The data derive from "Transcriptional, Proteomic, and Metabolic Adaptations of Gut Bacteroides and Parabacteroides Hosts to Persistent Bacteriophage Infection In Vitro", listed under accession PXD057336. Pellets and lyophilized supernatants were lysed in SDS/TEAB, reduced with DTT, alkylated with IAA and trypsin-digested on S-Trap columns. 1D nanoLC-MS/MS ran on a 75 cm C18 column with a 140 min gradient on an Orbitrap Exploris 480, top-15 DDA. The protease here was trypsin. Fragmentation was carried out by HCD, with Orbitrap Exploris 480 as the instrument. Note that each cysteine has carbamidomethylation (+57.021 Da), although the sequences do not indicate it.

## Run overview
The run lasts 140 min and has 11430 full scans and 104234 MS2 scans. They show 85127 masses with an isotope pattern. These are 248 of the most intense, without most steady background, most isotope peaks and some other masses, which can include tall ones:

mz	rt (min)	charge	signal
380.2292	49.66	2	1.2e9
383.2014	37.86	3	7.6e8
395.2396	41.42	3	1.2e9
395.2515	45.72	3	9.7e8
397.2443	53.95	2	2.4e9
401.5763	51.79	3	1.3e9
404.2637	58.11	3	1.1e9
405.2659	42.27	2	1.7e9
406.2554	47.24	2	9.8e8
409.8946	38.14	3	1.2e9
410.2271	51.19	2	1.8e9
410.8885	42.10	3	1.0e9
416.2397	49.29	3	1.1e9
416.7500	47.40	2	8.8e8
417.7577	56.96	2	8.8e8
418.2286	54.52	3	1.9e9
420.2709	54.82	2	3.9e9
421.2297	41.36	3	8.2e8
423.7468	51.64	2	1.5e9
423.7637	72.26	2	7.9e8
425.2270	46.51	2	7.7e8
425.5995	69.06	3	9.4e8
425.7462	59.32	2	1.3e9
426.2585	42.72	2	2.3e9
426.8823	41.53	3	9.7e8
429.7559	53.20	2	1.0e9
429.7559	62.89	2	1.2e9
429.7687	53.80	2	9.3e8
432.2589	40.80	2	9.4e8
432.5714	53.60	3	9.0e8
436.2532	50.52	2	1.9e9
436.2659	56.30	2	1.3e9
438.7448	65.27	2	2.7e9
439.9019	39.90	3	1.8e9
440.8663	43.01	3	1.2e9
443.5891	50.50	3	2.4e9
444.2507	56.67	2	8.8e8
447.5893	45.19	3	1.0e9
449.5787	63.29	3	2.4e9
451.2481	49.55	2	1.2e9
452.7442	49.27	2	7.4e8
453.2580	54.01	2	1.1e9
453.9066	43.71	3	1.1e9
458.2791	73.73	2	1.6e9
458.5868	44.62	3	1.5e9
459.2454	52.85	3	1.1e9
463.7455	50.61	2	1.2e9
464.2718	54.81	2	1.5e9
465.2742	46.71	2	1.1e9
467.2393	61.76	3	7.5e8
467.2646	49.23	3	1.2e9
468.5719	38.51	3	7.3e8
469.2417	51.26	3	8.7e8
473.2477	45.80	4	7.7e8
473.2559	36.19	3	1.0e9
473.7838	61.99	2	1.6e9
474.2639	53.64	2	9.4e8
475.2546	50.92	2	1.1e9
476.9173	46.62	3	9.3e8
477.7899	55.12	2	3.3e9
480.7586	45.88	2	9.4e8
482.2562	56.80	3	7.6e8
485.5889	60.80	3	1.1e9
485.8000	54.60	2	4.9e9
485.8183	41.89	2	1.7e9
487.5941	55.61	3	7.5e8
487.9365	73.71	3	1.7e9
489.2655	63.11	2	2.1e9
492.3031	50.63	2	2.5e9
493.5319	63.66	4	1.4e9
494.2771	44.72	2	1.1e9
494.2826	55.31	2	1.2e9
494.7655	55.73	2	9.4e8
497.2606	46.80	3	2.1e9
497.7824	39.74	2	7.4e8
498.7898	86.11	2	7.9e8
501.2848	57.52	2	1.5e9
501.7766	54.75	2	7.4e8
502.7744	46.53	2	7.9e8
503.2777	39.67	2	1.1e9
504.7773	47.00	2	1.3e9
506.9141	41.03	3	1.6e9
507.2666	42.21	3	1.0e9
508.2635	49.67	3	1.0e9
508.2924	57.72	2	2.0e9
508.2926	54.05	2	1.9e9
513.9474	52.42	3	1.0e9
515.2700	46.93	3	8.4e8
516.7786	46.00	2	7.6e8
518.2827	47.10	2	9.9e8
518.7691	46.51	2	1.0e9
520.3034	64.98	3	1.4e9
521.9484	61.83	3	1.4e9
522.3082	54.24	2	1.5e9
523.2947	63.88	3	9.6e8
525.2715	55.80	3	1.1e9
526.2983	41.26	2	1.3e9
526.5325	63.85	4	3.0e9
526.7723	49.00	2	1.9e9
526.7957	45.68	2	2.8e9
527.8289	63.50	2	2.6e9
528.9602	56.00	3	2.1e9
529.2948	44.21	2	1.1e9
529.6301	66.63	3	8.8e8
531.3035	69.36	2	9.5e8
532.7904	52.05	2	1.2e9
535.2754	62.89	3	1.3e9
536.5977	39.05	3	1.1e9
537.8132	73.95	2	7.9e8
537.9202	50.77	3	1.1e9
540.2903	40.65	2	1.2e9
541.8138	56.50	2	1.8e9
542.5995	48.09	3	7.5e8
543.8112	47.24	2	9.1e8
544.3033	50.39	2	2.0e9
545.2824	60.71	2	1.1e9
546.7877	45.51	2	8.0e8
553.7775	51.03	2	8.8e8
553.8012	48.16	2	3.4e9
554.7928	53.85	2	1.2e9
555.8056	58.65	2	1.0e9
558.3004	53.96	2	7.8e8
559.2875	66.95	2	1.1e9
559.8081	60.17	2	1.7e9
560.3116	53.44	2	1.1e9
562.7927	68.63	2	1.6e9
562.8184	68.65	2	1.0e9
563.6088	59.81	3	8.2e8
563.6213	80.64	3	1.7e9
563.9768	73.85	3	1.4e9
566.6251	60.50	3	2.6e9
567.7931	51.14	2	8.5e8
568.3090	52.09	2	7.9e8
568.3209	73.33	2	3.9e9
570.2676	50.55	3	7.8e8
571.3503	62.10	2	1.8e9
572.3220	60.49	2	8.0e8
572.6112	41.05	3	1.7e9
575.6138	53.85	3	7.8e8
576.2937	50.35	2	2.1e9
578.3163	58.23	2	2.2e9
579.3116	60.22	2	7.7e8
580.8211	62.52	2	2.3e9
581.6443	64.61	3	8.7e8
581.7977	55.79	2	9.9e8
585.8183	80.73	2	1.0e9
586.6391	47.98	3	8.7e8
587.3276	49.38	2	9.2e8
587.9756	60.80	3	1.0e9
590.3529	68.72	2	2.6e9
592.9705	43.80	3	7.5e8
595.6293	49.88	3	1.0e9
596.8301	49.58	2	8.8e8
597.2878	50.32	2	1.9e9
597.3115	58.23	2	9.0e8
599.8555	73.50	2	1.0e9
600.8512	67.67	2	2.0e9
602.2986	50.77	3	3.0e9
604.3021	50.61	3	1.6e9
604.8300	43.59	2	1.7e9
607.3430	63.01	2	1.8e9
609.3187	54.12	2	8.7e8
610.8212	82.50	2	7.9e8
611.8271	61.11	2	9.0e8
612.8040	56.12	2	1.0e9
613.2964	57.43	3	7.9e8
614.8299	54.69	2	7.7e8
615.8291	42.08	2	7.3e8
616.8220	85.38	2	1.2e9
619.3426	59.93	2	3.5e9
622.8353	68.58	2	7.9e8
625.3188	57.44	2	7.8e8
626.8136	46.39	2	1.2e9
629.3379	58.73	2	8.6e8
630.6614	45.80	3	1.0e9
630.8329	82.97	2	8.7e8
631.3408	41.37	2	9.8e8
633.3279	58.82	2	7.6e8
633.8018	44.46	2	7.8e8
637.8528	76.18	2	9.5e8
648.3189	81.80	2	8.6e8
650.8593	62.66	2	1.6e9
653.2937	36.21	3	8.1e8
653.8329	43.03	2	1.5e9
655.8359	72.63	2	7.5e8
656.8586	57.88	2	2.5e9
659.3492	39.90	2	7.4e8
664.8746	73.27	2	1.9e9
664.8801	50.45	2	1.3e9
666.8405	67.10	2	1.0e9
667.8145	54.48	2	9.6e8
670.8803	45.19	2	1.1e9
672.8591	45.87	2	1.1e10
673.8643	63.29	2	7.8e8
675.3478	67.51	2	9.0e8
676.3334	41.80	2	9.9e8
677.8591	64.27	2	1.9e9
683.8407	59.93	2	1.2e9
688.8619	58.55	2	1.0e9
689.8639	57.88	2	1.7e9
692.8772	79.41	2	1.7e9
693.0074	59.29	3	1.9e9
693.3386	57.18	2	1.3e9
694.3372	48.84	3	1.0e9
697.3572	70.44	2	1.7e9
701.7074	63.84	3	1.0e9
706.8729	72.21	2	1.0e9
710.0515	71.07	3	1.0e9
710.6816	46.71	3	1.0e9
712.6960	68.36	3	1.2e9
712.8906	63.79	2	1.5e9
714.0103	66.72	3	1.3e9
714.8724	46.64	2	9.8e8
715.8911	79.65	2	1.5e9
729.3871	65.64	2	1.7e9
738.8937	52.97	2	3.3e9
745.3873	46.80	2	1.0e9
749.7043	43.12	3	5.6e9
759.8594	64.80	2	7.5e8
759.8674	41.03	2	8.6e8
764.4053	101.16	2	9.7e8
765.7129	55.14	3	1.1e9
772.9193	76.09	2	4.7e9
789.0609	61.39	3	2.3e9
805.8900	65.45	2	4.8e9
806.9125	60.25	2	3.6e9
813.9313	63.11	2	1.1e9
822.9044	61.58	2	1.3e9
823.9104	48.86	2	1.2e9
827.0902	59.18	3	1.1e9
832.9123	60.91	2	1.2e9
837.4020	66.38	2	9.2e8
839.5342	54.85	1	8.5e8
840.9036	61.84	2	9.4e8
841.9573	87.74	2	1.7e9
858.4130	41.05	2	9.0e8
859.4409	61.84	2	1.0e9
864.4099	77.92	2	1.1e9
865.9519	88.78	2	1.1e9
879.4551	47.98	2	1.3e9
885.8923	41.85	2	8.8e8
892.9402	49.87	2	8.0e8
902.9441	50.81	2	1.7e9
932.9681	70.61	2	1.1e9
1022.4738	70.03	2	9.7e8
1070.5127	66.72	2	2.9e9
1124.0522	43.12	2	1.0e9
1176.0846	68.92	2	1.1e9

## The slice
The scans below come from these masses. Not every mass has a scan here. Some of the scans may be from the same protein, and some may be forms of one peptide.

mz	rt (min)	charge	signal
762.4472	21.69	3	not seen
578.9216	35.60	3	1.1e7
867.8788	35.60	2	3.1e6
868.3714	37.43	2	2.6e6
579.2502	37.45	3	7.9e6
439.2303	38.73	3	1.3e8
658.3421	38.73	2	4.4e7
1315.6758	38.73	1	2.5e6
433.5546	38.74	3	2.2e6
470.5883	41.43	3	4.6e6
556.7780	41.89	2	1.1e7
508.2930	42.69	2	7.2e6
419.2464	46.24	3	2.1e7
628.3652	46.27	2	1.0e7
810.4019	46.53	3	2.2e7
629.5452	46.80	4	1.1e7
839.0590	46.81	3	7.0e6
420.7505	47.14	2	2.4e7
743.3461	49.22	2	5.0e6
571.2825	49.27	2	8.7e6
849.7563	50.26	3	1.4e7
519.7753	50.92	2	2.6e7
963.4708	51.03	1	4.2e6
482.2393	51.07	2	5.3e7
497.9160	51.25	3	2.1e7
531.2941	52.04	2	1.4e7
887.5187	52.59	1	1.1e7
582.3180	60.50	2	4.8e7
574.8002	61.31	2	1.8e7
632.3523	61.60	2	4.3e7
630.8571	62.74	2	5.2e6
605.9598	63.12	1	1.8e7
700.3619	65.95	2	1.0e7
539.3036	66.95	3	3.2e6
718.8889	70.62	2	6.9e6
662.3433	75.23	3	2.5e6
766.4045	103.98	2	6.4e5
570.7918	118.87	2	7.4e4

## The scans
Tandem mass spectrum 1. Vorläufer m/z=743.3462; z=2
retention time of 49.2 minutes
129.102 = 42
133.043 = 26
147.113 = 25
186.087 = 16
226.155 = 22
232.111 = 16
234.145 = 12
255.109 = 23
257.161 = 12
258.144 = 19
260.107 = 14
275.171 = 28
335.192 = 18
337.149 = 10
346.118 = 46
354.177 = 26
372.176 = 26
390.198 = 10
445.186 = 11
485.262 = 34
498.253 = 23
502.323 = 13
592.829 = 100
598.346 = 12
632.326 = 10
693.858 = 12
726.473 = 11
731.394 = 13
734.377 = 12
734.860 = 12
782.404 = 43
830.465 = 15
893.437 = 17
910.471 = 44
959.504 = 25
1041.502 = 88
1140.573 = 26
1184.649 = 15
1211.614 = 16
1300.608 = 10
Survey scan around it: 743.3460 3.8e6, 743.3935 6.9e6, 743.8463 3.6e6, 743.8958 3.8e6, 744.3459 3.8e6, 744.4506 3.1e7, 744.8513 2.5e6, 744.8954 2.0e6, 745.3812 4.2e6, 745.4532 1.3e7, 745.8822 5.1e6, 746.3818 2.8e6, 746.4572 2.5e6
Annotation:
147.11 y1 +K
234.15 y2 +S
335.19 y3 +T
498.25 y4 +Y
782.40 y7 +GNI
910.47 y8 +Q
1041.50 y9 +M
1140.57 y10 +V
1300.61 y11 +C
186.09 b2 +AN
346.12 b3 +C
445.19 b4 +V
129.10 y1-18
893.44 y8-17
133.04 imm. C(cam)
Rank 1: ANCVMQGNIYTSK, near certain
Probably co-isolated: VSDPKEVVELDQK, charge 2, m/z 743.39; its peaks: y2 275.17, y3 390.20, y5 632.33, y6 731.39, y7 830.47, y8 959.50, y10 1184.65, b11 1211.61

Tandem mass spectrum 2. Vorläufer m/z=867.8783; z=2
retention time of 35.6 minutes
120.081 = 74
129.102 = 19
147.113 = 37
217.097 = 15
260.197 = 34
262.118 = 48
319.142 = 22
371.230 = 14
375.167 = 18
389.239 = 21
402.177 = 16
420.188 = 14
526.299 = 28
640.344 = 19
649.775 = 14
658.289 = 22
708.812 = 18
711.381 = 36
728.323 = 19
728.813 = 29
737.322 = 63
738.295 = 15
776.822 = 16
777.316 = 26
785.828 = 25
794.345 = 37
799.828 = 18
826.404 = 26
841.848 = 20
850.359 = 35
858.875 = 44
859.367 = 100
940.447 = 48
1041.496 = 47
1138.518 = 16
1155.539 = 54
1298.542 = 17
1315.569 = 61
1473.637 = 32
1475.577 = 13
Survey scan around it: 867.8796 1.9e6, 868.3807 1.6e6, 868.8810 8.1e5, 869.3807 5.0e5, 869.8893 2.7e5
Annotation:
147.11 y1 +K
260.20 y2 +I
389.24 y3 +E
526.30 y4 +H
640.34 y5 +N
711.38 y6 +A
826.40 y7 +D
940.45 y8 +N
1041.50 y9 +T
1155.54 y10 +N
1315.57 y11 +C
658.29 y11^2
708.81 y12^2 +T
1473.64 y13 +G
737.32 y13^2
794.35 y14^2 +N
262.12 b2 +FN
319.14 b3 +G
420.19 b4 +T
129.10 y1-18
371.23 y3-18
1138.52 y10-17
1298.54 y11-17
649.78 y11-17^2
728.32 y13-18^2
728.81 y13-17^2
402.18 b4-18
785.83 b14-18^2
858.88 parent-18^2
859.37 parent-17^2
120.08 imm. F
Rank 1: FNGTCNTNDANHEIK, near certain

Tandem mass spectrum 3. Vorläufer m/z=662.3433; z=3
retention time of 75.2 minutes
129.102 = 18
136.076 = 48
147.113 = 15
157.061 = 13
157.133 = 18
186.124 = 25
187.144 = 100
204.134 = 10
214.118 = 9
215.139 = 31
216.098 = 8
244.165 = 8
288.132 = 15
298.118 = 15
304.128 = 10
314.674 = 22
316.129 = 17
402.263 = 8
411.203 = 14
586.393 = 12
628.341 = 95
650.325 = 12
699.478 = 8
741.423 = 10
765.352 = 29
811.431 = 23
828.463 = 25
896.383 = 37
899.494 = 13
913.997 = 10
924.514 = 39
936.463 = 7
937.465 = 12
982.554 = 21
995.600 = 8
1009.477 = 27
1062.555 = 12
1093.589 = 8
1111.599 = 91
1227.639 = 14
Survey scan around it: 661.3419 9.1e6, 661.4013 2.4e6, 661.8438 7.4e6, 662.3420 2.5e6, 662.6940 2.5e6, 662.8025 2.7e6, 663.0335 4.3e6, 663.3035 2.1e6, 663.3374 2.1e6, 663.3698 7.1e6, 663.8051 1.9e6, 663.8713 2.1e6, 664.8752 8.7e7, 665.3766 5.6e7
Annotation: none made
Rank 1: no reliable match
Seems to contain ions of: KLSPENAAIYASLPEGVAR, charge 3, m/z 662.69; its peaks: y6 628.34, y7 741.42, b8 811.43, y8 828.46, y9 899.49, b9 924.51, y10 1062.56

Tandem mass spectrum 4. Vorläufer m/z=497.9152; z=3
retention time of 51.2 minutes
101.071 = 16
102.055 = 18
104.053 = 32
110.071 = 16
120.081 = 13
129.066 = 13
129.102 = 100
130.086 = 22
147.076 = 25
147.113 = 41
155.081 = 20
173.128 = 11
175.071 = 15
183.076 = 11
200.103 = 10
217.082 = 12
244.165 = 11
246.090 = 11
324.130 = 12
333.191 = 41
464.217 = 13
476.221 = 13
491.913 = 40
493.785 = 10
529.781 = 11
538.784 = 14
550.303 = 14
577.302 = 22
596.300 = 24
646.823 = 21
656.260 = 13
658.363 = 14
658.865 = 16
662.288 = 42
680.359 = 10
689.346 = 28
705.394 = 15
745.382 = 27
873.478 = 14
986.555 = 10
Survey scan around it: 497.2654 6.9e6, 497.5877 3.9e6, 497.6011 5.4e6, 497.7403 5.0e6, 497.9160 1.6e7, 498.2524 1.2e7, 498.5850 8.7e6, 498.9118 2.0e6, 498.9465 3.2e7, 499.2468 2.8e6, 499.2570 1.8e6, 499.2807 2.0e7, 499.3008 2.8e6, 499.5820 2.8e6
Annotation:
147.11 y1 +K
464.22 y4 +MAD
577.30 y5 +L
705.39 y6 +K
538.78 y9^2 +EEI
596.30 y10^2 +D
646.82 y11^2 +T
200.10 b2 +QA
129.10 y1-18
130.09 y1-17
529.78 y9-18^2
183.08 b2-17
101.07 a1
491.91 parent-18^3
102.06 imm. E
104.05 imm. M
Rank 1: QATDEEIKLMADK, near certain

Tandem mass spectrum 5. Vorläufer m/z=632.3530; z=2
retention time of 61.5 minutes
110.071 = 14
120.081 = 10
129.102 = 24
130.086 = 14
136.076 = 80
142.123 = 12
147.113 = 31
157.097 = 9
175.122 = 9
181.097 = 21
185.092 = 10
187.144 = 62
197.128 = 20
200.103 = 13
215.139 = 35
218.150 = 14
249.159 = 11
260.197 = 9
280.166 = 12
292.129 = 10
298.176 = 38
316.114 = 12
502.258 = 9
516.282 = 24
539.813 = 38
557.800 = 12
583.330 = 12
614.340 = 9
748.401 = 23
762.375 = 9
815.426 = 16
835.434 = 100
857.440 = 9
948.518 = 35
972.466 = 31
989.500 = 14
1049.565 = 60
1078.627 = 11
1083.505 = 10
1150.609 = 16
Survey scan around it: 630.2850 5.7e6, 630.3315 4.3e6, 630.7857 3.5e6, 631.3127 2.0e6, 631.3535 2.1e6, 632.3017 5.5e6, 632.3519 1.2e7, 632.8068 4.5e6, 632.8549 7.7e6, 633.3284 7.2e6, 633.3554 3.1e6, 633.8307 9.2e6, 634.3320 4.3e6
Annotation:
147.11 y1 +K
260.20 y2 +I
748.40 y6
835.43 y7 +S
948.52 y8 +L
1049.57 y9 +T
1150.61 y10 +T
215.14 b2 +LT
129.10 y1-18
130.09 y1-17
516.28 y9-18^2
197.13 b2-18
298.18 b3-18
187.14 a2
Rank 1: LTTLSCQSLIK, near certain

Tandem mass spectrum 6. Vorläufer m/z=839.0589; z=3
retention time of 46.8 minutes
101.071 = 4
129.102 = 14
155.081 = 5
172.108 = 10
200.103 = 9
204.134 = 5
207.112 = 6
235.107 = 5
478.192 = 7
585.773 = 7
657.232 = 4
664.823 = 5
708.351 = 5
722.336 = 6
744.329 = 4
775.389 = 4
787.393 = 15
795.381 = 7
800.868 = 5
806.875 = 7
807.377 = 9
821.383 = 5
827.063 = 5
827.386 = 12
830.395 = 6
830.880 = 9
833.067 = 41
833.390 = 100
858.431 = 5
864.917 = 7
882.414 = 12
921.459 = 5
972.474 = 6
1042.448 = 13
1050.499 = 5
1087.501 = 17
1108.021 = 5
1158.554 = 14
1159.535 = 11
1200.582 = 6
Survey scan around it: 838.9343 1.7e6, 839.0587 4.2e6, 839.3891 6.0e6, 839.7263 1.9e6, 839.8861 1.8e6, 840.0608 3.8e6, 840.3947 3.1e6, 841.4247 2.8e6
Relative to scan 4, the neutral mass is about 1023.43 Da heavier. The peaks in common include that scan's b2. Moved by the same mass, divided by the ion's charge: scan 4's y9^2 to 1050.50 (y20^2 here), y10^2 to 1108.02 (y21^2 here).
Annotation:
204.13 y2 +GK
708.35 y8
795.38 y9 +S
882.41 y10 +S
1042.45 y11 +C
585.77 y12^2 +K
744.33 y15^2 +MAD
800.87 y16^2 +L
864.92 y17^2 +K
921.46 y18^2 +I
1050.50 y20^2 +EE
1108.02 y21^2 +D
200.10 b2 +QA
129.10 y1-18
657.23 b6-17
101.07 a1
172.11 a2
833.39 parent-17^3
Rank 1: QATDEEIKLMADKCSSGGSTTTGK, near certain

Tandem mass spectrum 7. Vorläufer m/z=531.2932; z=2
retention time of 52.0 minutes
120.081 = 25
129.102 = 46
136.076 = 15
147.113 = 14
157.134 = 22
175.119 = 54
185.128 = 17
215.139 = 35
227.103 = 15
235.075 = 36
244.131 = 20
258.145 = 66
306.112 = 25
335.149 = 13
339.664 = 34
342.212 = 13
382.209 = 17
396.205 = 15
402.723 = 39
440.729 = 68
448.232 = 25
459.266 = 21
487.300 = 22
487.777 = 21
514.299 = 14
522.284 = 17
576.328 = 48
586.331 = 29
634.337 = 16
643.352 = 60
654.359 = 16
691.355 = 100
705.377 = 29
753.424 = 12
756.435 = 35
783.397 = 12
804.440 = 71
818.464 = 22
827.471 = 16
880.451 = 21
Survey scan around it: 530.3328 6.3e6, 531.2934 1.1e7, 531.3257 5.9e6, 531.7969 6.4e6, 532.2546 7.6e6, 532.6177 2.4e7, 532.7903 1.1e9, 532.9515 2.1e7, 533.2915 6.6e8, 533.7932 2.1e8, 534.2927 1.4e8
Annotation:
175.12 y1 +R
335.15 y2 +C
448.23 y3 +I
576.33 y4 +K
691.36 y5 +D
804.44 y6 +L
402.72 y6^2
459.27 y7^2 +L
487.78 y8^2 +G
258.15 b3 +SGL
522.28 parent-18^2
Rank 1: SGLLDKICR, near certain

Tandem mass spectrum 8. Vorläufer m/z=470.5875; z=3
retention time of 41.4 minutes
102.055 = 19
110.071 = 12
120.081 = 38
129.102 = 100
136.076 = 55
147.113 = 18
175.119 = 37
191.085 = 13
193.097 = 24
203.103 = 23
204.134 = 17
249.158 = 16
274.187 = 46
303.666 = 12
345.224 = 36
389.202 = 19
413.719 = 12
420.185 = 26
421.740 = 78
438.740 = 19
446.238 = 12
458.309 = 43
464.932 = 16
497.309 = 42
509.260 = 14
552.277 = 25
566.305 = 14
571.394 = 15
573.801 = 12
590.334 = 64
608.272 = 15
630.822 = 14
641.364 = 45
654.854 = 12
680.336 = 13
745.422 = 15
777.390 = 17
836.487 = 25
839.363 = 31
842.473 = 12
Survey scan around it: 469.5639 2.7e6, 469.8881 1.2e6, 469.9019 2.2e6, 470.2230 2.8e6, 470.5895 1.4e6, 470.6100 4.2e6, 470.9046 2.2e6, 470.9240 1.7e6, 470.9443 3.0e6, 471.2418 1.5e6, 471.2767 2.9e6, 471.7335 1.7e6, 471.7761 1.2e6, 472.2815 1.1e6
Annotation:
175.12 y1 +R
274.19 y2 +V
345.22 y3 +A
458.31 y4 +I
571.39 y5 +I
590.33 y10^2
654.85 y11^2 +E
839.36 b7
420.19 b7^2
203.10 a2
102.06 imm. E
110.07 imm. H
Rank 1: TEHRDAEIIAVR, near certain

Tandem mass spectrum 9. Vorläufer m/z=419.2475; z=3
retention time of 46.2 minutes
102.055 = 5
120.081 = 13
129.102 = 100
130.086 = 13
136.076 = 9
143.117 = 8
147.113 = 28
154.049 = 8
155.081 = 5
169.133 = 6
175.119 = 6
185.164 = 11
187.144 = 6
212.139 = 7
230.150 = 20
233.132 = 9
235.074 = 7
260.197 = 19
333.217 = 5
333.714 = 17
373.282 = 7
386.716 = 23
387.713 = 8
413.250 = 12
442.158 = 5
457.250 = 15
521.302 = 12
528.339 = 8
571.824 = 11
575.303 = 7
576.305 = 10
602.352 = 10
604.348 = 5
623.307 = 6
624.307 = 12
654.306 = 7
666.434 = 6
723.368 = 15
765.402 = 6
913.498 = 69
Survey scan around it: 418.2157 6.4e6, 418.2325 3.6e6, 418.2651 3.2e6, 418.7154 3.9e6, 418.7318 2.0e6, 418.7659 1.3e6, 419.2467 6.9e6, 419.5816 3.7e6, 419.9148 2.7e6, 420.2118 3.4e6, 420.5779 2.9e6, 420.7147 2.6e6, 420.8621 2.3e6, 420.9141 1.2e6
Annotation:
147.11 y1 +K
260.20 y2 +I
373.28 y3 +L
187.14 y3^2
913.50 y8
457.25 y8^2
521.30 y9^2 +K
571.82 y10^2 +T
129.10 y1-18
130.09 y1-17
442.16 internal PDND
654.31 internal PDNDVL
Rank 1: ITKPDNDVLIK, near certain

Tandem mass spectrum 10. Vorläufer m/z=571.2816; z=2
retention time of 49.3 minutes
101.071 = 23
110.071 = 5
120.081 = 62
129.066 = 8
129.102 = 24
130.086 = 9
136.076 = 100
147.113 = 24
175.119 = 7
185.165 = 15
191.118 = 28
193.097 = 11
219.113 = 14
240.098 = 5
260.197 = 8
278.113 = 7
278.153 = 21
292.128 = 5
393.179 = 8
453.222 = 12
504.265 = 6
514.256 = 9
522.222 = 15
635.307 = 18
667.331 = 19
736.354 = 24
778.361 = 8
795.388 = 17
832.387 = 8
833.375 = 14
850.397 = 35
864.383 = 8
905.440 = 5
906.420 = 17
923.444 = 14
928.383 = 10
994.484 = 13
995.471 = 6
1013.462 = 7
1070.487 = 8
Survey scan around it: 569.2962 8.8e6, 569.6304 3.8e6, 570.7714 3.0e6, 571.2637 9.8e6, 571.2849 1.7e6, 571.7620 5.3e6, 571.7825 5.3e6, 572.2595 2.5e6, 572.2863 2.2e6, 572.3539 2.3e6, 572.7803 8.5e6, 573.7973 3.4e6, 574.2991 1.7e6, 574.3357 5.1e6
Annotation:
147.11 y1 +K
260.20 y2 +L
504.27 y4 +DE
667.33 y5 +Y
795.39 y6 +Q
923.44 y7 +Q
994.48 y8 +A
219.11 b2 +FA
129.10 y1-18
130.09 y1-17
778.36 y6-17
905.44 y7-18
906.42 y7-17
453.22 y7-18^2
191.12 a2
101.07 imm. Q
120.08 imm. F
136.08 imm. Y
Rank 1: FAQQYDELK, near certain
Probably co-isolated: AGYNTIEDMK, charge 2, m/z 571.26; its peaks: b2 129.07, y2 278.15, b3 292.13, y3 393.18, y4 522.22, y5 635.31, y6 736.35, y7 850.40, y8 1013.46, y9 1070.49

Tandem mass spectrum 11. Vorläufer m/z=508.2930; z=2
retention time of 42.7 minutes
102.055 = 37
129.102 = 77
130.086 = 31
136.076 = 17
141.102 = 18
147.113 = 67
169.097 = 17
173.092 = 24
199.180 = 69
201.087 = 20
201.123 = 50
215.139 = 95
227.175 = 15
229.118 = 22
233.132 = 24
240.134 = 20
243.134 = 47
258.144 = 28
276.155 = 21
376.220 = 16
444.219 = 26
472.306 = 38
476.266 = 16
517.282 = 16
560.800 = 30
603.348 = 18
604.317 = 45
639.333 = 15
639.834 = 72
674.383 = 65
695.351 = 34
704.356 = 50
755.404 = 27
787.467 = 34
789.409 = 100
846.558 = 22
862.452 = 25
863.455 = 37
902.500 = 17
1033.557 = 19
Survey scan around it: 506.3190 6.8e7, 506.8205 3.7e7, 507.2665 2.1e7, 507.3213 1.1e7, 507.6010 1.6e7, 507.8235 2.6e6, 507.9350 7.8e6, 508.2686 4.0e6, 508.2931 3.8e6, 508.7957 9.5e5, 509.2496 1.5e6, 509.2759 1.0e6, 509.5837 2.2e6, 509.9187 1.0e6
Annotation:
147.11 y1 +K
376.22 y3 +TQ
603.35 y5 +QV
674.38 y6 +A
787.47 y7 +I
229.12 b2 +EV
129.10 y1-18
130.09 y1-17
258.14 y2-17
102.06 a1
201.12 a2
Rank 1: EVIAQVTQK, very likely; else LVEAINTQK, long shot
More than one peptide fits the precursor and some of the fragments.

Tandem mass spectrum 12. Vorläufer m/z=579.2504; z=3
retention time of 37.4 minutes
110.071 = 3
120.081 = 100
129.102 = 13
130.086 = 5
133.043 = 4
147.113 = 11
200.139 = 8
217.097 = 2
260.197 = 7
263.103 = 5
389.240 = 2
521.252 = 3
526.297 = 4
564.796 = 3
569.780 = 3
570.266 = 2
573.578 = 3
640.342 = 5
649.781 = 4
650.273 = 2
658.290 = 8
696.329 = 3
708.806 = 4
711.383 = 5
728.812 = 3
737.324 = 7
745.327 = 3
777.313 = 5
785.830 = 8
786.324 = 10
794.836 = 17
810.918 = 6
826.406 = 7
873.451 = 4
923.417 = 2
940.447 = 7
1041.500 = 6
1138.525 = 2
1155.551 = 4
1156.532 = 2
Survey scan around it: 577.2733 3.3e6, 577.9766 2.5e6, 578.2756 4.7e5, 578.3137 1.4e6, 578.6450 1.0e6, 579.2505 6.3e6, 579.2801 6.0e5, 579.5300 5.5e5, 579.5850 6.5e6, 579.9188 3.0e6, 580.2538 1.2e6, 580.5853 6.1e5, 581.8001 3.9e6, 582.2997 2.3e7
Compared with scan 2, this peptide measures about 0.99 Da heavier. The peaks in common include scan 2's y6, y7, y8, y9, y10, y11^2, y12^2 and y13^2. Moved by the same mass, divided by the ion's charge: scan 2's b2 to 263.10, y14^2 to 794.84.
Annotation:
147.11 y1 +K
260.20 y2 +I
389.24 y3 +E
526.30 y4 +H
640.34 y5 +N
711.38 y6 +A
826.41 y7 +D
940.45 y8 +N
1041.50 y9 +T
521.25 y9^2
1155.55 y10 +N
658.29 y11^2 +C
708.81 y12^2 +T
737.32 y13^2 +G
794.84 y14^2 +N(deam)
263.10 b2 +FN(deam)
129.10 y1-18
130.09 y1-17
923.42 y8-17
649.78 y11-17^2
728.81 y13-17^2
785.83 y14-18^2
573.58 parent-17^3
110.07 imm. H
120.08 imm. F
133.04 imm. C(cam)
786.32 y14-18^2 iso1
Rank 1: FN(deam)GTCNTNDANHEIK, near certain

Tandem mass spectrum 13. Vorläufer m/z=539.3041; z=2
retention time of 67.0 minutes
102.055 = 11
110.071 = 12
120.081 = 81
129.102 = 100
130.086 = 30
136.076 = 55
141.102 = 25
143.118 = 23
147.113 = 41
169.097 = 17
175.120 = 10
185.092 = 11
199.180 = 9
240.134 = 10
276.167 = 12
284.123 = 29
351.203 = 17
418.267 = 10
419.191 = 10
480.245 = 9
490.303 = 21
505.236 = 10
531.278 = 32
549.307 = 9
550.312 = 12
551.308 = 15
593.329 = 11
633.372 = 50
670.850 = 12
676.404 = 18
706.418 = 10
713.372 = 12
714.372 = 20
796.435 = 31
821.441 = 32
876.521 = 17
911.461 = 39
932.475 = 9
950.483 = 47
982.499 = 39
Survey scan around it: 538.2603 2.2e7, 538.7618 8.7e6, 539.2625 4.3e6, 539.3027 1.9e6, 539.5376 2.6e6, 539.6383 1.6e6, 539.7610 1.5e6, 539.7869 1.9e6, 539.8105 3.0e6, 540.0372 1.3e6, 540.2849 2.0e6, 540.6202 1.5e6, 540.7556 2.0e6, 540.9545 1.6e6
Annotation:
147.11 y1 +K
713.37 b7
129.10 y1-18
130.09 y1-17
143.12 a2
120.08 imm. F
Rank 1: AVDSIINFAK, long shot; else GAKGIDEIFK, long shot
More than one peptide fits the precursor and some of the fragments.

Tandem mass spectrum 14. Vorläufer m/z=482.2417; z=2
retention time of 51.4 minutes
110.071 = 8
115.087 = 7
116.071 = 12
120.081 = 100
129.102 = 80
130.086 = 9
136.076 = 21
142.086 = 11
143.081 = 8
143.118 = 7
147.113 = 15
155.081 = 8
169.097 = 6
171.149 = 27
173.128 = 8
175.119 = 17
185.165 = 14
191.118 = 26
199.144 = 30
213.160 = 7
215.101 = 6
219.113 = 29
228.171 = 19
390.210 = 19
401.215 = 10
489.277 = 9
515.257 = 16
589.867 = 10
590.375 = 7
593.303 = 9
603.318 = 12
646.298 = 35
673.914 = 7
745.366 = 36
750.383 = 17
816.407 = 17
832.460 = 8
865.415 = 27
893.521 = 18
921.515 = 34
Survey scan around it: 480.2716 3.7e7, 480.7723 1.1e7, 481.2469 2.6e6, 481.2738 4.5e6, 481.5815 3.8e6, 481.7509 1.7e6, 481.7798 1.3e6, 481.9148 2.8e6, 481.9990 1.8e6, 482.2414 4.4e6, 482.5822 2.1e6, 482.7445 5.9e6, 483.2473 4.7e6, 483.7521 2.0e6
Annotation:
175.12 y1 +R
401.22 y3 +PE
515.26 y4 +N
646.30 y5 +M
745.37 y6 +V
816.41 y7 +A
219.11 b2 +FA
191.12 a2
120.08 imm. F
Rank 1: FAVMNPER, near certain

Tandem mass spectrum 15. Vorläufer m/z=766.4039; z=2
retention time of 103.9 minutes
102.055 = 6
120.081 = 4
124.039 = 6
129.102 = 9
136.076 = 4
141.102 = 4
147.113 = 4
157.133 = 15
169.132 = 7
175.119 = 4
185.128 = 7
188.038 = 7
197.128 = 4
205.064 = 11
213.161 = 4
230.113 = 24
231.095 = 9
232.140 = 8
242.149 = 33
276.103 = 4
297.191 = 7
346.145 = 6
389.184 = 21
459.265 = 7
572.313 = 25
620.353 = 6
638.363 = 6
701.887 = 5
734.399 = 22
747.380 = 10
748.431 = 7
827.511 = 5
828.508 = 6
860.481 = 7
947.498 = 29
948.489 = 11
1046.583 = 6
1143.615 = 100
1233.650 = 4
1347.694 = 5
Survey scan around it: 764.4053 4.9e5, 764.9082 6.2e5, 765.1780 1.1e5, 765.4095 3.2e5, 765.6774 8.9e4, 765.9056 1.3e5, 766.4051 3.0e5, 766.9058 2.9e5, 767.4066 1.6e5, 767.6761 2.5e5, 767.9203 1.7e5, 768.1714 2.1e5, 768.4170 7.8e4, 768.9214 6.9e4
Annotation:
175.12 y1 +R
232.14 y2 +G
747.38 y6
947.50 y8 +SI
1143.62 y10 +PV
572.31 y10^2
185.13 b2 +AI
242.15 b3 +G
389.18 b4 +M(ox)
157.13 a2
734.40 parent-64^2
169.13 internal PV-28
197.13 internal PV
205.06 internal GM(ox)
102.06 imm. E
Rank 1: AIGM(ox)PVSICELIGR, near certain

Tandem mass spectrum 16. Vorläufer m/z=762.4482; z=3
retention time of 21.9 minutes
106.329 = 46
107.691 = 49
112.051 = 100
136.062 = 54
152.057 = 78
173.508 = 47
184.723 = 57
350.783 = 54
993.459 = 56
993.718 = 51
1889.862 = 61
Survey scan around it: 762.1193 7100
Annotation: none made
Rank 1: no confident match

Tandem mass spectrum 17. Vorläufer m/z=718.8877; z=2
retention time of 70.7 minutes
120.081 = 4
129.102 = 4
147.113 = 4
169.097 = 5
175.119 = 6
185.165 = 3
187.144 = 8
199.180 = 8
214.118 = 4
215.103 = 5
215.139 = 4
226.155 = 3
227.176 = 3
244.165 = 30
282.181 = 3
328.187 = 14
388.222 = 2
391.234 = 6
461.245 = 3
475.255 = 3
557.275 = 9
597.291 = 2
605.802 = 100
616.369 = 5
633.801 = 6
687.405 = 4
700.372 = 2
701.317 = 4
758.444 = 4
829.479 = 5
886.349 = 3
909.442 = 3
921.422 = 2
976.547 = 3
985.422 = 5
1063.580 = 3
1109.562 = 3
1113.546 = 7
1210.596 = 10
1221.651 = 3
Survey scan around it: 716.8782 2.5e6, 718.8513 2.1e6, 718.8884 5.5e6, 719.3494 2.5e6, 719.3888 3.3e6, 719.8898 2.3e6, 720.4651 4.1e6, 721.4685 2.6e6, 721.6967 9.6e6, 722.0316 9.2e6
Annotation:
175.12 y1 +R
1113.55 y9
557.28 y9^2
1210.60 y10 +P
605.80 y10^2
227.18 b2 +II
597.29 y10-17^2
199.18 a2
Rank 1: IIPPDNQLNAWR, very likely

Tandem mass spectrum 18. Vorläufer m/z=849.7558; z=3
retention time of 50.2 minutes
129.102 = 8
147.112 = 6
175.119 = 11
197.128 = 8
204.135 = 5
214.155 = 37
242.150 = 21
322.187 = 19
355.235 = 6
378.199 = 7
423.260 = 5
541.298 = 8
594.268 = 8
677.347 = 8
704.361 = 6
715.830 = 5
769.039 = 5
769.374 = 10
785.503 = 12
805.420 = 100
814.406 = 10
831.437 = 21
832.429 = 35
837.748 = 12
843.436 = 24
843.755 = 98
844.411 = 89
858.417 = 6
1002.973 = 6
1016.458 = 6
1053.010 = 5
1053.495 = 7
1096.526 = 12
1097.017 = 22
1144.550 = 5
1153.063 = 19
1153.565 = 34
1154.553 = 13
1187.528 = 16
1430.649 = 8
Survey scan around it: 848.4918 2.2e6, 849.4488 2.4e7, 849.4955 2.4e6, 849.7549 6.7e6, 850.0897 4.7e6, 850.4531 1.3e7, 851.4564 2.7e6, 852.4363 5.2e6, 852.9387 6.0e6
Annotation: none made
Rank 1: unassigned

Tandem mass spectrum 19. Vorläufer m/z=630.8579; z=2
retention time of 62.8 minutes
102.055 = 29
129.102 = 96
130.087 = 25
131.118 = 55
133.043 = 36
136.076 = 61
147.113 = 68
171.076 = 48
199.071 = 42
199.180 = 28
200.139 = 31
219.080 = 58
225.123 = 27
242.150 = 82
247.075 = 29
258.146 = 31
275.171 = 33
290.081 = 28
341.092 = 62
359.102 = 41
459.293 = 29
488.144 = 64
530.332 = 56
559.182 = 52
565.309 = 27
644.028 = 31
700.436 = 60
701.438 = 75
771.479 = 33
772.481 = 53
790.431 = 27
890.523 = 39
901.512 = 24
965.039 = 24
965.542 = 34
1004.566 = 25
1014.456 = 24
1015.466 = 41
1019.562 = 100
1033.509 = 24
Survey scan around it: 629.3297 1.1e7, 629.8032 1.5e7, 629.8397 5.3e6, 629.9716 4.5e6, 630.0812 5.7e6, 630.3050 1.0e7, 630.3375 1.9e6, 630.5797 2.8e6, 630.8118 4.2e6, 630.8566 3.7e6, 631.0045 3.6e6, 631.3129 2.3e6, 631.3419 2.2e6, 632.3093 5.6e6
Annotation:
147.11 y1 +K
890.52 y8
1019.56 y9 +E
242.15 b2 +LQ
129.10 y1-18
130.09 y1-17
565.31 y10-18^2
225.12 b2-17
102.06 imm. E
Rank 1: LQETDTSLIIK, very likely

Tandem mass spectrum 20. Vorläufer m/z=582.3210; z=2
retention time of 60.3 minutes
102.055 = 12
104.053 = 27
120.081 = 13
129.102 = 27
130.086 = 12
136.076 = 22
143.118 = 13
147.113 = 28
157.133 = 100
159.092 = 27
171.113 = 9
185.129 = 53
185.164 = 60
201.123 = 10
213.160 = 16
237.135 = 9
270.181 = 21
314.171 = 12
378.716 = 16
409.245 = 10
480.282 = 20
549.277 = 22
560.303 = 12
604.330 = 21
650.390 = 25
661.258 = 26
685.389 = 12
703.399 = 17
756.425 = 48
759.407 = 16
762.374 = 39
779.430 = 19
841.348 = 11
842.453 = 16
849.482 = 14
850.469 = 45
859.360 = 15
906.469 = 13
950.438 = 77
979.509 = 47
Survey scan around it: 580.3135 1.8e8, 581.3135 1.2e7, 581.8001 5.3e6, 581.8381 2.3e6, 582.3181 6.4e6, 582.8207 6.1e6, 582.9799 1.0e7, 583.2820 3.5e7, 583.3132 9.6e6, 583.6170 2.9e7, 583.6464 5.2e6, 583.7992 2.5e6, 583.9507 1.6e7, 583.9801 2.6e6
Annotation:
147.11 y1 +K
409.25 y3 +YV
480.28 y4 +A
650.39 y6 +GI
779.43 y7 +E
850.47 y8 +A
979.51 y9 +E
185.13 b2 +AL
314.17 b3 +E
129.10 y1-18
130.09 y1-17
157.13 a2
102.06 imm. E
136.08 imm. Y
Rank 1: ALEAEGIAYVK, near certain
Probably co-isolated: MREEDPTWVIEQSK, charge 3, m/z 583.28; its peaks: y5 604.33, b5 661.26, y6 703.40, b7 859.36

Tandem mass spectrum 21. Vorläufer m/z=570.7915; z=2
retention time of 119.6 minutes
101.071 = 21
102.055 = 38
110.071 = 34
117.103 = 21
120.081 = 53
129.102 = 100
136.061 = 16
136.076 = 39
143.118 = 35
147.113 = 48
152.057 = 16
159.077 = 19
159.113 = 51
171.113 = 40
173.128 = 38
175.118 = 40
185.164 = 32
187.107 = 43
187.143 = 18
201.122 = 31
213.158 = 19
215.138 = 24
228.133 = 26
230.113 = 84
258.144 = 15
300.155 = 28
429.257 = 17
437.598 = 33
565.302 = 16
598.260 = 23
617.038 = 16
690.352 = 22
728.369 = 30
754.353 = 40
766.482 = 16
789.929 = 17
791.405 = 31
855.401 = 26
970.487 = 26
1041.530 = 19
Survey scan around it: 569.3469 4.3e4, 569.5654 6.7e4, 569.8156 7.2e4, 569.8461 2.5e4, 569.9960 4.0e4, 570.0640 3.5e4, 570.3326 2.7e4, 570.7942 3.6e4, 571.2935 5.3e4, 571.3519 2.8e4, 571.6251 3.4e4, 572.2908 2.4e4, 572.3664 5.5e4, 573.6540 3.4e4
Annotation: none made
Rank 1: none found

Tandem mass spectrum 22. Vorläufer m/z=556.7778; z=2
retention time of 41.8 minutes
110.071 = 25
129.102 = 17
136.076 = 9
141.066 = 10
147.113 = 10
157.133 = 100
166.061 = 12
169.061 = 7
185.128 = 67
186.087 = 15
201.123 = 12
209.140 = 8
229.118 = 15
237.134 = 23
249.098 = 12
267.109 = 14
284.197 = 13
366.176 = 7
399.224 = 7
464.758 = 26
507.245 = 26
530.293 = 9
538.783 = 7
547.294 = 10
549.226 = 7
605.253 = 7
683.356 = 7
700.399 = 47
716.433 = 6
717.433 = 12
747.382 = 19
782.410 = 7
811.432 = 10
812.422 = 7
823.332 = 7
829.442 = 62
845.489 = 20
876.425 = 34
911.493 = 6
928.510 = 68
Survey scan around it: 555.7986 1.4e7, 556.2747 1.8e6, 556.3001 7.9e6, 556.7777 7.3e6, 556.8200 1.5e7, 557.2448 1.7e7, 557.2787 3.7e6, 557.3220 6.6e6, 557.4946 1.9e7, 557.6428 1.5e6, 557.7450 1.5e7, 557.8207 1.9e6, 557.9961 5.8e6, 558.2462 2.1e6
Annotation:
747.38 y6
876.43 y7 +E
507.25 y8^2 +H
237.13 b2 +VH
366.18 b3 +E
209.14 a2
110.07 imm. H
Rank 1: VHEGIELCR, very likely

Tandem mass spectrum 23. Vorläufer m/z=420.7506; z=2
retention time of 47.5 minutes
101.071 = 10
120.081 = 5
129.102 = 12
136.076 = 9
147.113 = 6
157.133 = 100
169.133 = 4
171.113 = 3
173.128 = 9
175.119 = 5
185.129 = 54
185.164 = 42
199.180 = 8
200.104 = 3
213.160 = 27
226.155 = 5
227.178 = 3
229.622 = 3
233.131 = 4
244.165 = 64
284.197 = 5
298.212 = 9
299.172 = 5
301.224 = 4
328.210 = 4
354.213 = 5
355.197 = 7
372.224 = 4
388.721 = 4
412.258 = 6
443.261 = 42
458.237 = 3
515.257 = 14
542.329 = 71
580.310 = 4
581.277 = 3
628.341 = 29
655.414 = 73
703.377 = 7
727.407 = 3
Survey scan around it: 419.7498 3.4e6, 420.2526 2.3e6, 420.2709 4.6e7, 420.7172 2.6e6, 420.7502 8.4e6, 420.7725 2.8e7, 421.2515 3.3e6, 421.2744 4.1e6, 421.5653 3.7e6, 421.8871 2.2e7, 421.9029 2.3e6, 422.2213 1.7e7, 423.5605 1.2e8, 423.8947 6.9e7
Annotation:
175.12 y1 +R
458.24 y4 +PEG
229.62 y4^2
515.26 y5 +G
628.34 y6 +I
727.41 y7 +V
213.16 b2 +IV
185.16 a2
Rank 1: IVIGPEGR, near certain
Probably co-isolated: ALIVAQPK, charge 2, m/z 420.27; its peaks: y1 147.11, b2 185.13, y2 244.17, b3 298.21, y3 372.22, y4 443.26, y5 542.33, y6 655.41

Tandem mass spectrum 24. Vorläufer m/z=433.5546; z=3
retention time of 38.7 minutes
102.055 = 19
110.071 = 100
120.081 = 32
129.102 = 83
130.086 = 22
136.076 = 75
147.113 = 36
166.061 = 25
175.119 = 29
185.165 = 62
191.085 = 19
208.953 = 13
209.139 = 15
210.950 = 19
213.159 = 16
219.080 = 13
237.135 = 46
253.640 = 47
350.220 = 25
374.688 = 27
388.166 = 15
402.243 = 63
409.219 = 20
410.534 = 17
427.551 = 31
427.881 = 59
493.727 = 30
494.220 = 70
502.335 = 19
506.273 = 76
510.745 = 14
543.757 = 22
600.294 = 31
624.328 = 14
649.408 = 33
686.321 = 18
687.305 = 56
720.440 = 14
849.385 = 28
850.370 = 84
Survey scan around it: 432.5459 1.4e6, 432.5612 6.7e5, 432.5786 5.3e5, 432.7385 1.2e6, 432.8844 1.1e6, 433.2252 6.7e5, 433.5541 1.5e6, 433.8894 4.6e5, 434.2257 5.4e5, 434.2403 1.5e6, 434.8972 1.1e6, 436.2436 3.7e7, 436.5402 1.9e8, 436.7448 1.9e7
Annotation:
175.12 y1 +R
687.31 y7
850.37 y8 +Y
494.22 y9^2 +H
543.76 y10^2 +V
600.29 y11^2 +L
213.16 b2 +VL
185.17 a2
427.55 parent-18^3
427.88 parent-17^3
209.14 internal VH-28
237.14 internal VH
350.22 internal LVH
102.06 imm. E
110.07 imm. H
136.08 imm. Y
Rank 1: VLVHYGGQ(-nh3)SAER, likely

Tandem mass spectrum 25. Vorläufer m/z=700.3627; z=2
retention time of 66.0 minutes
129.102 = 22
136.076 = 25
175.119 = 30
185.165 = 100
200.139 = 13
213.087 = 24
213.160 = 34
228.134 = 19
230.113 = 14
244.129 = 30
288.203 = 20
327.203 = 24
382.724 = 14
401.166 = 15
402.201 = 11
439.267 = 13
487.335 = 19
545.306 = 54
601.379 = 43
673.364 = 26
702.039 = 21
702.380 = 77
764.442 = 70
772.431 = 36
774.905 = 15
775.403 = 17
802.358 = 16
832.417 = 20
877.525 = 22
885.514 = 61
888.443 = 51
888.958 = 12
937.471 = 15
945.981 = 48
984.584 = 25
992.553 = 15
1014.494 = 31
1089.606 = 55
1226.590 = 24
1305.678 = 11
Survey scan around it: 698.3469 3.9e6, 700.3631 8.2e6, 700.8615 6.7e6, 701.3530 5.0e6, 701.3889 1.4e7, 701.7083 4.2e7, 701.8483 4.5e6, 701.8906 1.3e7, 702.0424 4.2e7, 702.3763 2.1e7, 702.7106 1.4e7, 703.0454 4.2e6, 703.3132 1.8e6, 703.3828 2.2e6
Annotation: none made
Rank 1: unidentified

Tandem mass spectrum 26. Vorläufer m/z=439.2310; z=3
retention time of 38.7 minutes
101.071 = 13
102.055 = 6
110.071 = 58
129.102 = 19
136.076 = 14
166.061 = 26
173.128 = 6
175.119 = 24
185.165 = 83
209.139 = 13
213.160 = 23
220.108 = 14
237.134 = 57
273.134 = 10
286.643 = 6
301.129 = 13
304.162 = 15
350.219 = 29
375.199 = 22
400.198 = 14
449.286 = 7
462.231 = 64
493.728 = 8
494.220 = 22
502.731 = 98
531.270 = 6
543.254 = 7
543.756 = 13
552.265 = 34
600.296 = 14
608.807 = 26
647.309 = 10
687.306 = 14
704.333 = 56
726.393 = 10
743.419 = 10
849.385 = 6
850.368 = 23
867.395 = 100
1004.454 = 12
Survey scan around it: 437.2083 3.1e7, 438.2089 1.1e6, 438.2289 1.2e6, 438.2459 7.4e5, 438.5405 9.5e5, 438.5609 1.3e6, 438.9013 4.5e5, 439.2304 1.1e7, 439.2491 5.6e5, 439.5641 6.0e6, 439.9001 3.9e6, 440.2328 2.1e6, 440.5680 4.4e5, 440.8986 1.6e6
Annotation:
175.12 y1 +R
304.16 y2 +E
375.20 y3 +A
462.23 y4 +S
647.31 y6 +GQ
704.33 y7 +G
867.40 y8 +Y
1004.45 y9 +H
502.73 y9^2
552.27 y10^2 +V
608.81 y11^2 +L
213.16 b2 +VL
449.29 b4 +VH
726.39 b7 +YGG
286.64 y5-18^2
687.31 y7-17
849.39 y8-18
850.37 y8-17
493.73 y9-18^2
494.22 y9-17^2
543.25 y10-18^2
543.76 y10-17^2
600.30 y11-17^2
185.17 a2
209.14 internal VH-28
237.13 internal VH
273.13 internal HY-28
301.13 internal HY
350.22 internal LVH
400.20 internal VHY
101.07 imm. Q
102.06 imm. E
110.07 imm. H
136.08 imm. Y
Rank 1: VLVHYGGQSAER, near certain

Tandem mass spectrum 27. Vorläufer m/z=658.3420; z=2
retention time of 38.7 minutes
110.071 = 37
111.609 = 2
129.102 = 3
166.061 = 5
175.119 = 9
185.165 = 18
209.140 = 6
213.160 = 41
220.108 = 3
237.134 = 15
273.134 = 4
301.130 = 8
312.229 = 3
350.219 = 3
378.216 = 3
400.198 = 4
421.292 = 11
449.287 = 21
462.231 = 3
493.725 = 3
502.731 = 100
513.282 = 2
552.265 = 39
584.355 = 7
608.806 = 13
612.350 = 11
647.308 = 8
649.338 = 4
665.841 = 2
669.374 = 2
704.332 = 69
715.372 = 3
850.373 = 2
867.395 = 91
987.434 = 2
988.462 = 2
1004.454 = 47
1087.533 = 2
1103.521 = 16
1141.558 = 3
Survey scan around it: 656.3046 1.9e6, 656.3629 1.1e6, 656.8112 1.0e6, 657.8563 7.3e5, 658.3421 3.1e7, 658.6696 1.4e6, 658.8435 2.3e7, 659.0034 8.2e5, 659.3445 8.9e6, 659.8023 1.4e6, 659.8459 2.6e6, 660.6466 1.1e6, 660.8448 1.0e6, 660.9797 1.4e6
Same neutral mass as scan 26, in a different charge state and at about the same time. Shared peaks include that scan's y4, y6, y7, y8, y9, y9^2, y10^2 and y11^2.
Annotation:
175.12 y1 +R
462.23 y4 +SAE
647.31 y6 +GQ
704.33 y7 +G
867.40 y8 +Y
1004.45 y9 +H
502.73 y9^2
1103.52 y10 +V
552.27 y10^2
608.81 y11^2 +L
213.16 b2 +VL
312.23 b3 +V
449.29 b4 +H
612.35 b5 +Y
669.37 b6 +G
1141.56 b11
850.37 y8-17
987.43 y9-17
493.73 y9-18^2
185.17 a2
421.29 a4
584.36 a5
649.34 parent-18^2
209.14 internal VH-28
237.13 internal VH
273.13 internal HY-28
301.13 internal HY
350.22 internal LVH
400.20 internal VHY
513.28 internal LVHY
110.07 imm. H
Rank 1: VLVHYGGQSAER, near certain

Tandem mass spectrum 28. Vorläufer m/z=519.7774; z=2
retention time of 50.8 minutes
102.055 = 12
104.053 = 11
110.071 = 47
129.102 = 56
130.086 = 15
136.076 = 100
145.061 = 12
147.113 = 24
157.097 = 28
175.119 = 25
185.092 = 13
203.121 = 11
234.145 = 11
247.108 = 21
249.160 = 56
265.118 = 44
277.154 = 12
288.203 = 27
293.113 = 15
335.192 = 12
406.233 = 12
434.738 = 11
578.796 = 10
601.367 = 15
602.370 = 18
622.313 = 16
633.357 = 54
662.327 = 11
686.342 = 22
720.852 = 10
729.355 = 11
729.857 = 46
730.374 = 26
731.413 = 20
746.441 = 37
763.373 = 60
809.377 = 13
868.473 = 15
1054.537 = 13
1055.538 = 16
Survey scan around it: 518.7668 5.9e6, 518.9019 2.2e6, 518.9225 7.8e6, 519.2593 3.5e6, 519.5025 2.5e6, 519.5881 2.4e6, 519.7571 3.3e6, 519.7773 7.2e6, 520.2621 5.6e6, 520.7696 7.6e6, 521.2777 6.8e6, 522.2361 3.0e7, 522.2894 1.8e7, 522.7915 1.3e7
Annotation:
147.11 y1 +K
234.15 y2 +S
335.19 y3 +T
406.23 y4 +A
633.36 y6 +LN
746.44 y7 +L
293.11 b2 +EY
129.10 y1-18
130.09 y1-17
102.06 a1
265.12 a2
136.08 imm. Y
Rank 1: EYLLNATSK, near certain

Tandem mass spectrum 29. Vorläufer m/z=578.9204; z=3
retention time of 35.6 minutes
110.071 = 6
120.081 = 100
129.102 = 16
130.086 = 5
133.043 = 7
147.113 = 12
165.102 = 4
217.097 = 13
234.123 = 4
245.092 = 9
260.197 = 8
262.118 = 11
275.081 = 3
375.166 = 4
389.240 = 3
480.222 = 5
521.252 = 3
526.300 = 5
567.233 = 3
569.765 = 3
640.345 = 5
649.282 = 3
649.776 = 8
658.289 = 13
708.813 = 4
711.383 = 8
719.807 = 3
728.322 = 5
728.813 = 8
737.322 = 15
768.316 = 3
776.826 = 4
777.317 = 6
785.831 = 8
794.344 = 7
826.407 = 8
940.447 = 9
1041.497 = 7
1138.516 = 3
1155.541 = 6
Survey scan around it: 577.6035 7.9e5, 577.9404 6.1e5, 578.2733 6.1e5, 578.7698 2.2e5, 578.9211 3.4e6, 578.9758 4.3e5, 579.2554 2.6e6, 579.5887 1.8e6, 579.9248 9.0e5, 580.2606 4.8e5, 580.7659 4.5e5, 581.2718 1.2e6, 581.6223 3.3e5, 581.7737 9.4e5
The same neutral mass as scan 2, at another charge and at about the same time. Shared peaks include that scan's y7, y8, y9, y10, y11^2, y12^2, y13^2 and y14^2.
Annotation:
147.11 y1 +K
260.20 y2 +I
389.24 y3 +E
526.30 y4 +H
640.35 y5 +N
711.38 y6 +A
826.41 y7 +D
940.45 y8 +N
1041.50 y9 +T
521.25 y9^2
1155.54 y10 +N
658.29 y11^2 +C
708.81 y12^2 +T
737.32 y13^2 +G
794.34 y14^2 +N
262.12 b2 +FN
129.10 y1-18
130.09 y1-17
1138.52 y10-17
569.77 y10-17^2
649.28 y11-18^2
649.78 y11-17^2
728.32 y13-18^2
728.81 y13-17^2
245.09 b2-17
234.12 a2
275.08 internal CN
110.07 imm. H
120.08 imm. F
133.04 imm. C(cam)
Rank 1: FNGTCNTNDANHEIK, near certain

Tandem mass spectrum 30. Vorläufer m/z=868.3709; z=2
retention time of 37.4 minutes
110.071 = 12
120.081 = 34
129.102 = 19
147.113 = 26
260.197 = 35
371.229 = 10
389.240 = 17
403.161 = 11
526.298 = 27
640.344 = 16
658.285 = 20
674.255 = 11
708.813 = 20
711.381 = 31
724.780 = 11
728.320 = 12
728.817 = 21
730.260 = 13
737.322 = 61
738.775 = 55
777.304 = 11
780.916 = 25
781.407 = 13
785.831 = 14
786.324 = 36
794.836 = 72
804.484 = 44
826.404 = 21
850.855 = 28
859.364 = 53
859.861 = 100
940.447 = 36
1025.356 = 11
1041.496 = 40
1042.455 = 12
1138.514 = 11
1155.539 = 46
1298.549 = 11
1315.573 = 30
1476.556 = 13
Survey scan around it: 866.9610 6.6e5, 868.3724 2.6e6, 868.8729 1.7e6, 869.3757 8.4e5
The same neutral mass as scan 12, in a different charge state and at about the same time. Recurring here: scan 12's y7, y8, y9, y10, y11^2, y12^2, y13^2 and y14^2.
Annotation:
147.11 y1 +K
260.20 y2 +I
389.24 y3 +E
526.30 y4 +H
640.34 y5 +N
711.38 y6 +A
826.40 y7 +D
940.45 y8 +N
1041.50 y9 +T
1155.54 y10 +N
1315.57 y11 +C
658.29 y11^2
708.81 y12^2 +T
737.32 y13^2 +G
794.84 y14^2 +N(deam)
1025.36 b9
674.26 b12^2 +ANH
1476.56 b13 +E
738.78 b13^2
129.10 y1-18
371.23 y3-18
1138.51 y10-17
1298.55 y11-17
728.32 y13-18^2
728.82 y13-17^2
785.83 y14-18^2
403.16 b4-18
730.26 b13-17^2
859.36 parent-18^2
859.86 parent-17^2
110.07 imm. H
120.08 imm. F
Rank 1: FN(deam)GTCNTNDANHEIK, near certain

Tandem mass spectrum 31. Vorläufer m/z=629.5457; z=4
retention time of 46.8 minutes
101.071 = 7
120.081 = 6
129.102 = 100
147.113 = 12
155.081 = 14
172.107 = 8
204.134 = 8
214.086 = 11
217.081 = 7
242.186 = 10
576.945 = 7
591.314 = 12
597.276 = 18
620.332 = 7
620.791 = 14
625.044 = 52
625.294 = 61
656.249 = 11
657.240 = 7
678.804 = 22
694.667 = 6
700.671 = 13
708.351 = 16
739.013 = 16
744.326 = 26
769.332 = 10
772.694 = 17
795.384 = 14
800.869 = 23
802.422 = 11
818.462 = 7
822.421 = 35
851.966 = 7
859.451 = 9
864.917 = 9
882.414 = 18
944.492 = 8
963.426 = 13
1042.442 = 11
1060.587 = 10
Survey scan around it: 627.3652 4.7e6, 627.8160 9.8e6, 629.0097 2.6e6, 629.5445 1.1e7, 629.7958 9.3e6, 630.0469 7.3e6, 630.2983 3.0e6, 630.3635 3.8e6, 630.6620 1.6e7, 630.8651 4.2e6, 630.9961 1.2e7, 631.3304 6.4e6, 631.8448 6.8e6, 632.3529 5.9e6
Same neutral mass as scan 6, at another charge and at about the same time. Shared peaks include scan 6's y2, y8, y9, y10, y11, y15^2, y16^2 and y17^2.
Annotation:
147.11 y1 +K
204.13 y2 +G
708.35 y8
795.38 y9 +S
882.41 y10 +S
1042.44 y11 +C
678.80 y14^2 +ADK
744.33 y15^2 +M
800.87 y16^2 +L
864.92 y17^2 +K
576.95 y17^3
700.67 y20^3 +EEI
739.01 y21^3 +D
772.69 y22^3 +T
129.10 y1-18
656.25 b6-18
657.24 b6-17
769.33 b7-18
101.07 a1
172.11 a2
625.04 parent-18^4
625.29 parent-17^4
217.08 internal TD
242.19 internal IK
Rank 1: QATDEEIKLMADKCSSGGSTTTGK, near certain

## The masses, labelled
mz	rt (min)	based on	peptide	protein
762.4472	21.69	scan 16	unassigned	-
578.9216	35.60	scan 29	FNGTCNTNDANHEIK	Polymer-forming cytoskeletal protein (A0AAQ0LNF5)
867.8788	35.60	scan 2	FNGTCNTNDANHEIK	Polymer-forming cytoskeletal protein (A0AAQ0LNF5)
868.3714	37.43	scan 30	FN(deam)GTCNTNDANHEIK	Polymer-forming cytoskeletal protein (A0AAQ0LNF5)
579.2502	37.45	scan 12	FN(deam)GTCNTNDANHEIK	Polymer-forming cytoskeletal protein (A0AAQ0LNF5)
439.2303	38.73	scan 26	VLVHYGGQSAER	Iron-containing alcohol dehydrogenase (A0AAQ0RSI3)
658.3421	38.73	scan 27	VLVHYGGQSAER	Iron-containing alcohol dehydrogenase (A0AAQ0RSI3)
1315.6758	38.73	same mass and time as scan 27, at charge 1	VLVHYGGQSAER	Iron-containing alcohol dehydrogenase (A0AAQ0RSI3)
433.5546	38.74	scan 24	VLVHYGGQ(-nh3)SAER (uncertain)	Iron-containing alcohol dehydrogenase (A0AAQ0RSI3), if the peptide is right
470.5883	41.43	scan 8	TEHRDAEIIAVR	START-like domain-containing protein (A0A139KZL5)
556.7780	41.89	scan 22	VHEGIELCR	Iron-containing alcohol dehydrogenase (A0AAQ0RSI3)
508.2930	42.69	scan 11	EVIAQVTQK	Uncharacterized protein (A0A6N2XGA1)
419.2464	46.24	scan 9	ITKPDNDVLIK	Uncharacterized protein (A0A6N2XGA1)
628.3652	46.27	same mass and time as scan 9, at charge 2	ITKPDNDVLIK	Uncharacterized protein (A0A6N2XGA1)
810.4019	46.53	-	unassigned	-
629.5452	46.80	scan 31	QATDEEIKLMADKCSSGGSTTTGK	Iron-containing alcohol dehydrogenase (A0AAQ0RSI3)
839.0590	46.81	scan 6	QATDEEIKLMADKCSSGGSTTTGK	Iron-containing alcohol dehydrogenase (A0AAQ0RSI3)
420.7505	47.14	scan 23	IVIGPEGR	Polymer-forming cytoskeletal protein (A0AAQ0LNF5)
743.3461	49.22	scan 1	ANCVMQGNIYTSK	Polymer-forming cytoskeletal protein (A0AAQ0LNF5)
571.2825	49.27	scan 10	FAQQYDELK	Uncharacterized protein (A0A6N2XGA1)
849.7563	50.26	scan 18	unassigned	-
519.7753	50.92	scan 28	EYLLNATSK	START-like domain-containing protein (A0A139KZL5)
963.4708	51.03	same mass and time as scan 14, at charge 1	FAVMNPER	Iron-containing alcohol dehydrogenase (A0AAQ0RSI3)
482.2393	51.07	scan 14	FAVMNPER	Iron-containing alcohol dehydrogenase (A0AAQ0RSI3)
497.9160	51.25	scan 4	QATDEEIKLMADK	Iron-containing alcohol dehydrogenase (A0AAQ0RSI3)
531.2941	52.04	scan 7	SGLLDKICR	Iron-containing alcohol dehydrogenase (A0AAQ0RSI3)
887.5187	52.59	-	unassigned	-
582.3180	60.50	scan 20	ALEAEGIAYVK	Iron-containing alcohol dehydrogenase (A0AAQ0RSI3)
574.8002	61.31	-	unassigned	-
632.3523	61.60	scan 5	LTTLSCQSLIK	Polymer-forming cytoskeletal protein (A0AAQ0LNF5)
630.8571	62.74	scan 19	LQETDTSLIIK	DUF452 family protein (A0A6N2W416)
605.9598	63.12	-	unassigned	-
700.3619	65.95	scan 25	unassigned	-
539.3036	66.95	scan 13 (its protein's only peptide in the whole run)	AVDSIINFAK (only a guess)	Mobilization protein (A0A6I0SWB3), if the peptide is right (rests on one peptide)
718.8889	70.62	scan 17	IIPPDNQLNAWR	DUF452 family protein (A0A6N2W416)
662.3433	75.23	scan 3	unassigned	-
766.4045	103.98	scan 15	AIGM(ox)PVSICELIGR	Iron-containing alcohol dehydrogenase (A0AAQ0RSI3)
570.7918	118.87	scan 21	unassigned	-

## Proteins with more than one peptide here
- Scans 1, 2, 5, 12, 23, 29 and 30: 4 peptides of Polymer-forming cytoskeletal protein (DWX27_11720, A0AAQ0LNF5, Bacteroides intestinalis). These scans cover residues 16-26, 51-58, 88-100 and 109-123 of its 130 residues.
- Scans 4, 6, 7, 14, 15, 20, 22, 26, 27 and 31: 8 peptides of Iron-containing alcohol dehydrogenase (DWX27_07410, A0AAQ0RSI3, Bacteroides intestinalis). These scans cover residues 34-65, 78-86, 173-180 and 339-376 of its 394 residues. Scan 24 may belong here too.
- Scans 8 and 28: 2 peptides of START-like domain-containing protein (HMPREF2531_03812, A0A139KZL5, Bacteroides intestinalis). These scans cover residues 9-17 and 52-63 of its 128 residues.
- Scans 9, 10 and 11: 3 peptides of Uncharacterized protein (BILFYP9_04778, A0A6N2XGA1, Bacteroides intestinalis). These scans cover residues 52-60, 130-138 and 215-225 of its 289 residues.
- Scans 17 and 19: 2 peptides of DUF452 family protein (BILFYP9_03095, A0A6N2W416, Bacteroides intestinalis). These scans cover residues 79-89 and 185-196 of its 232 residues.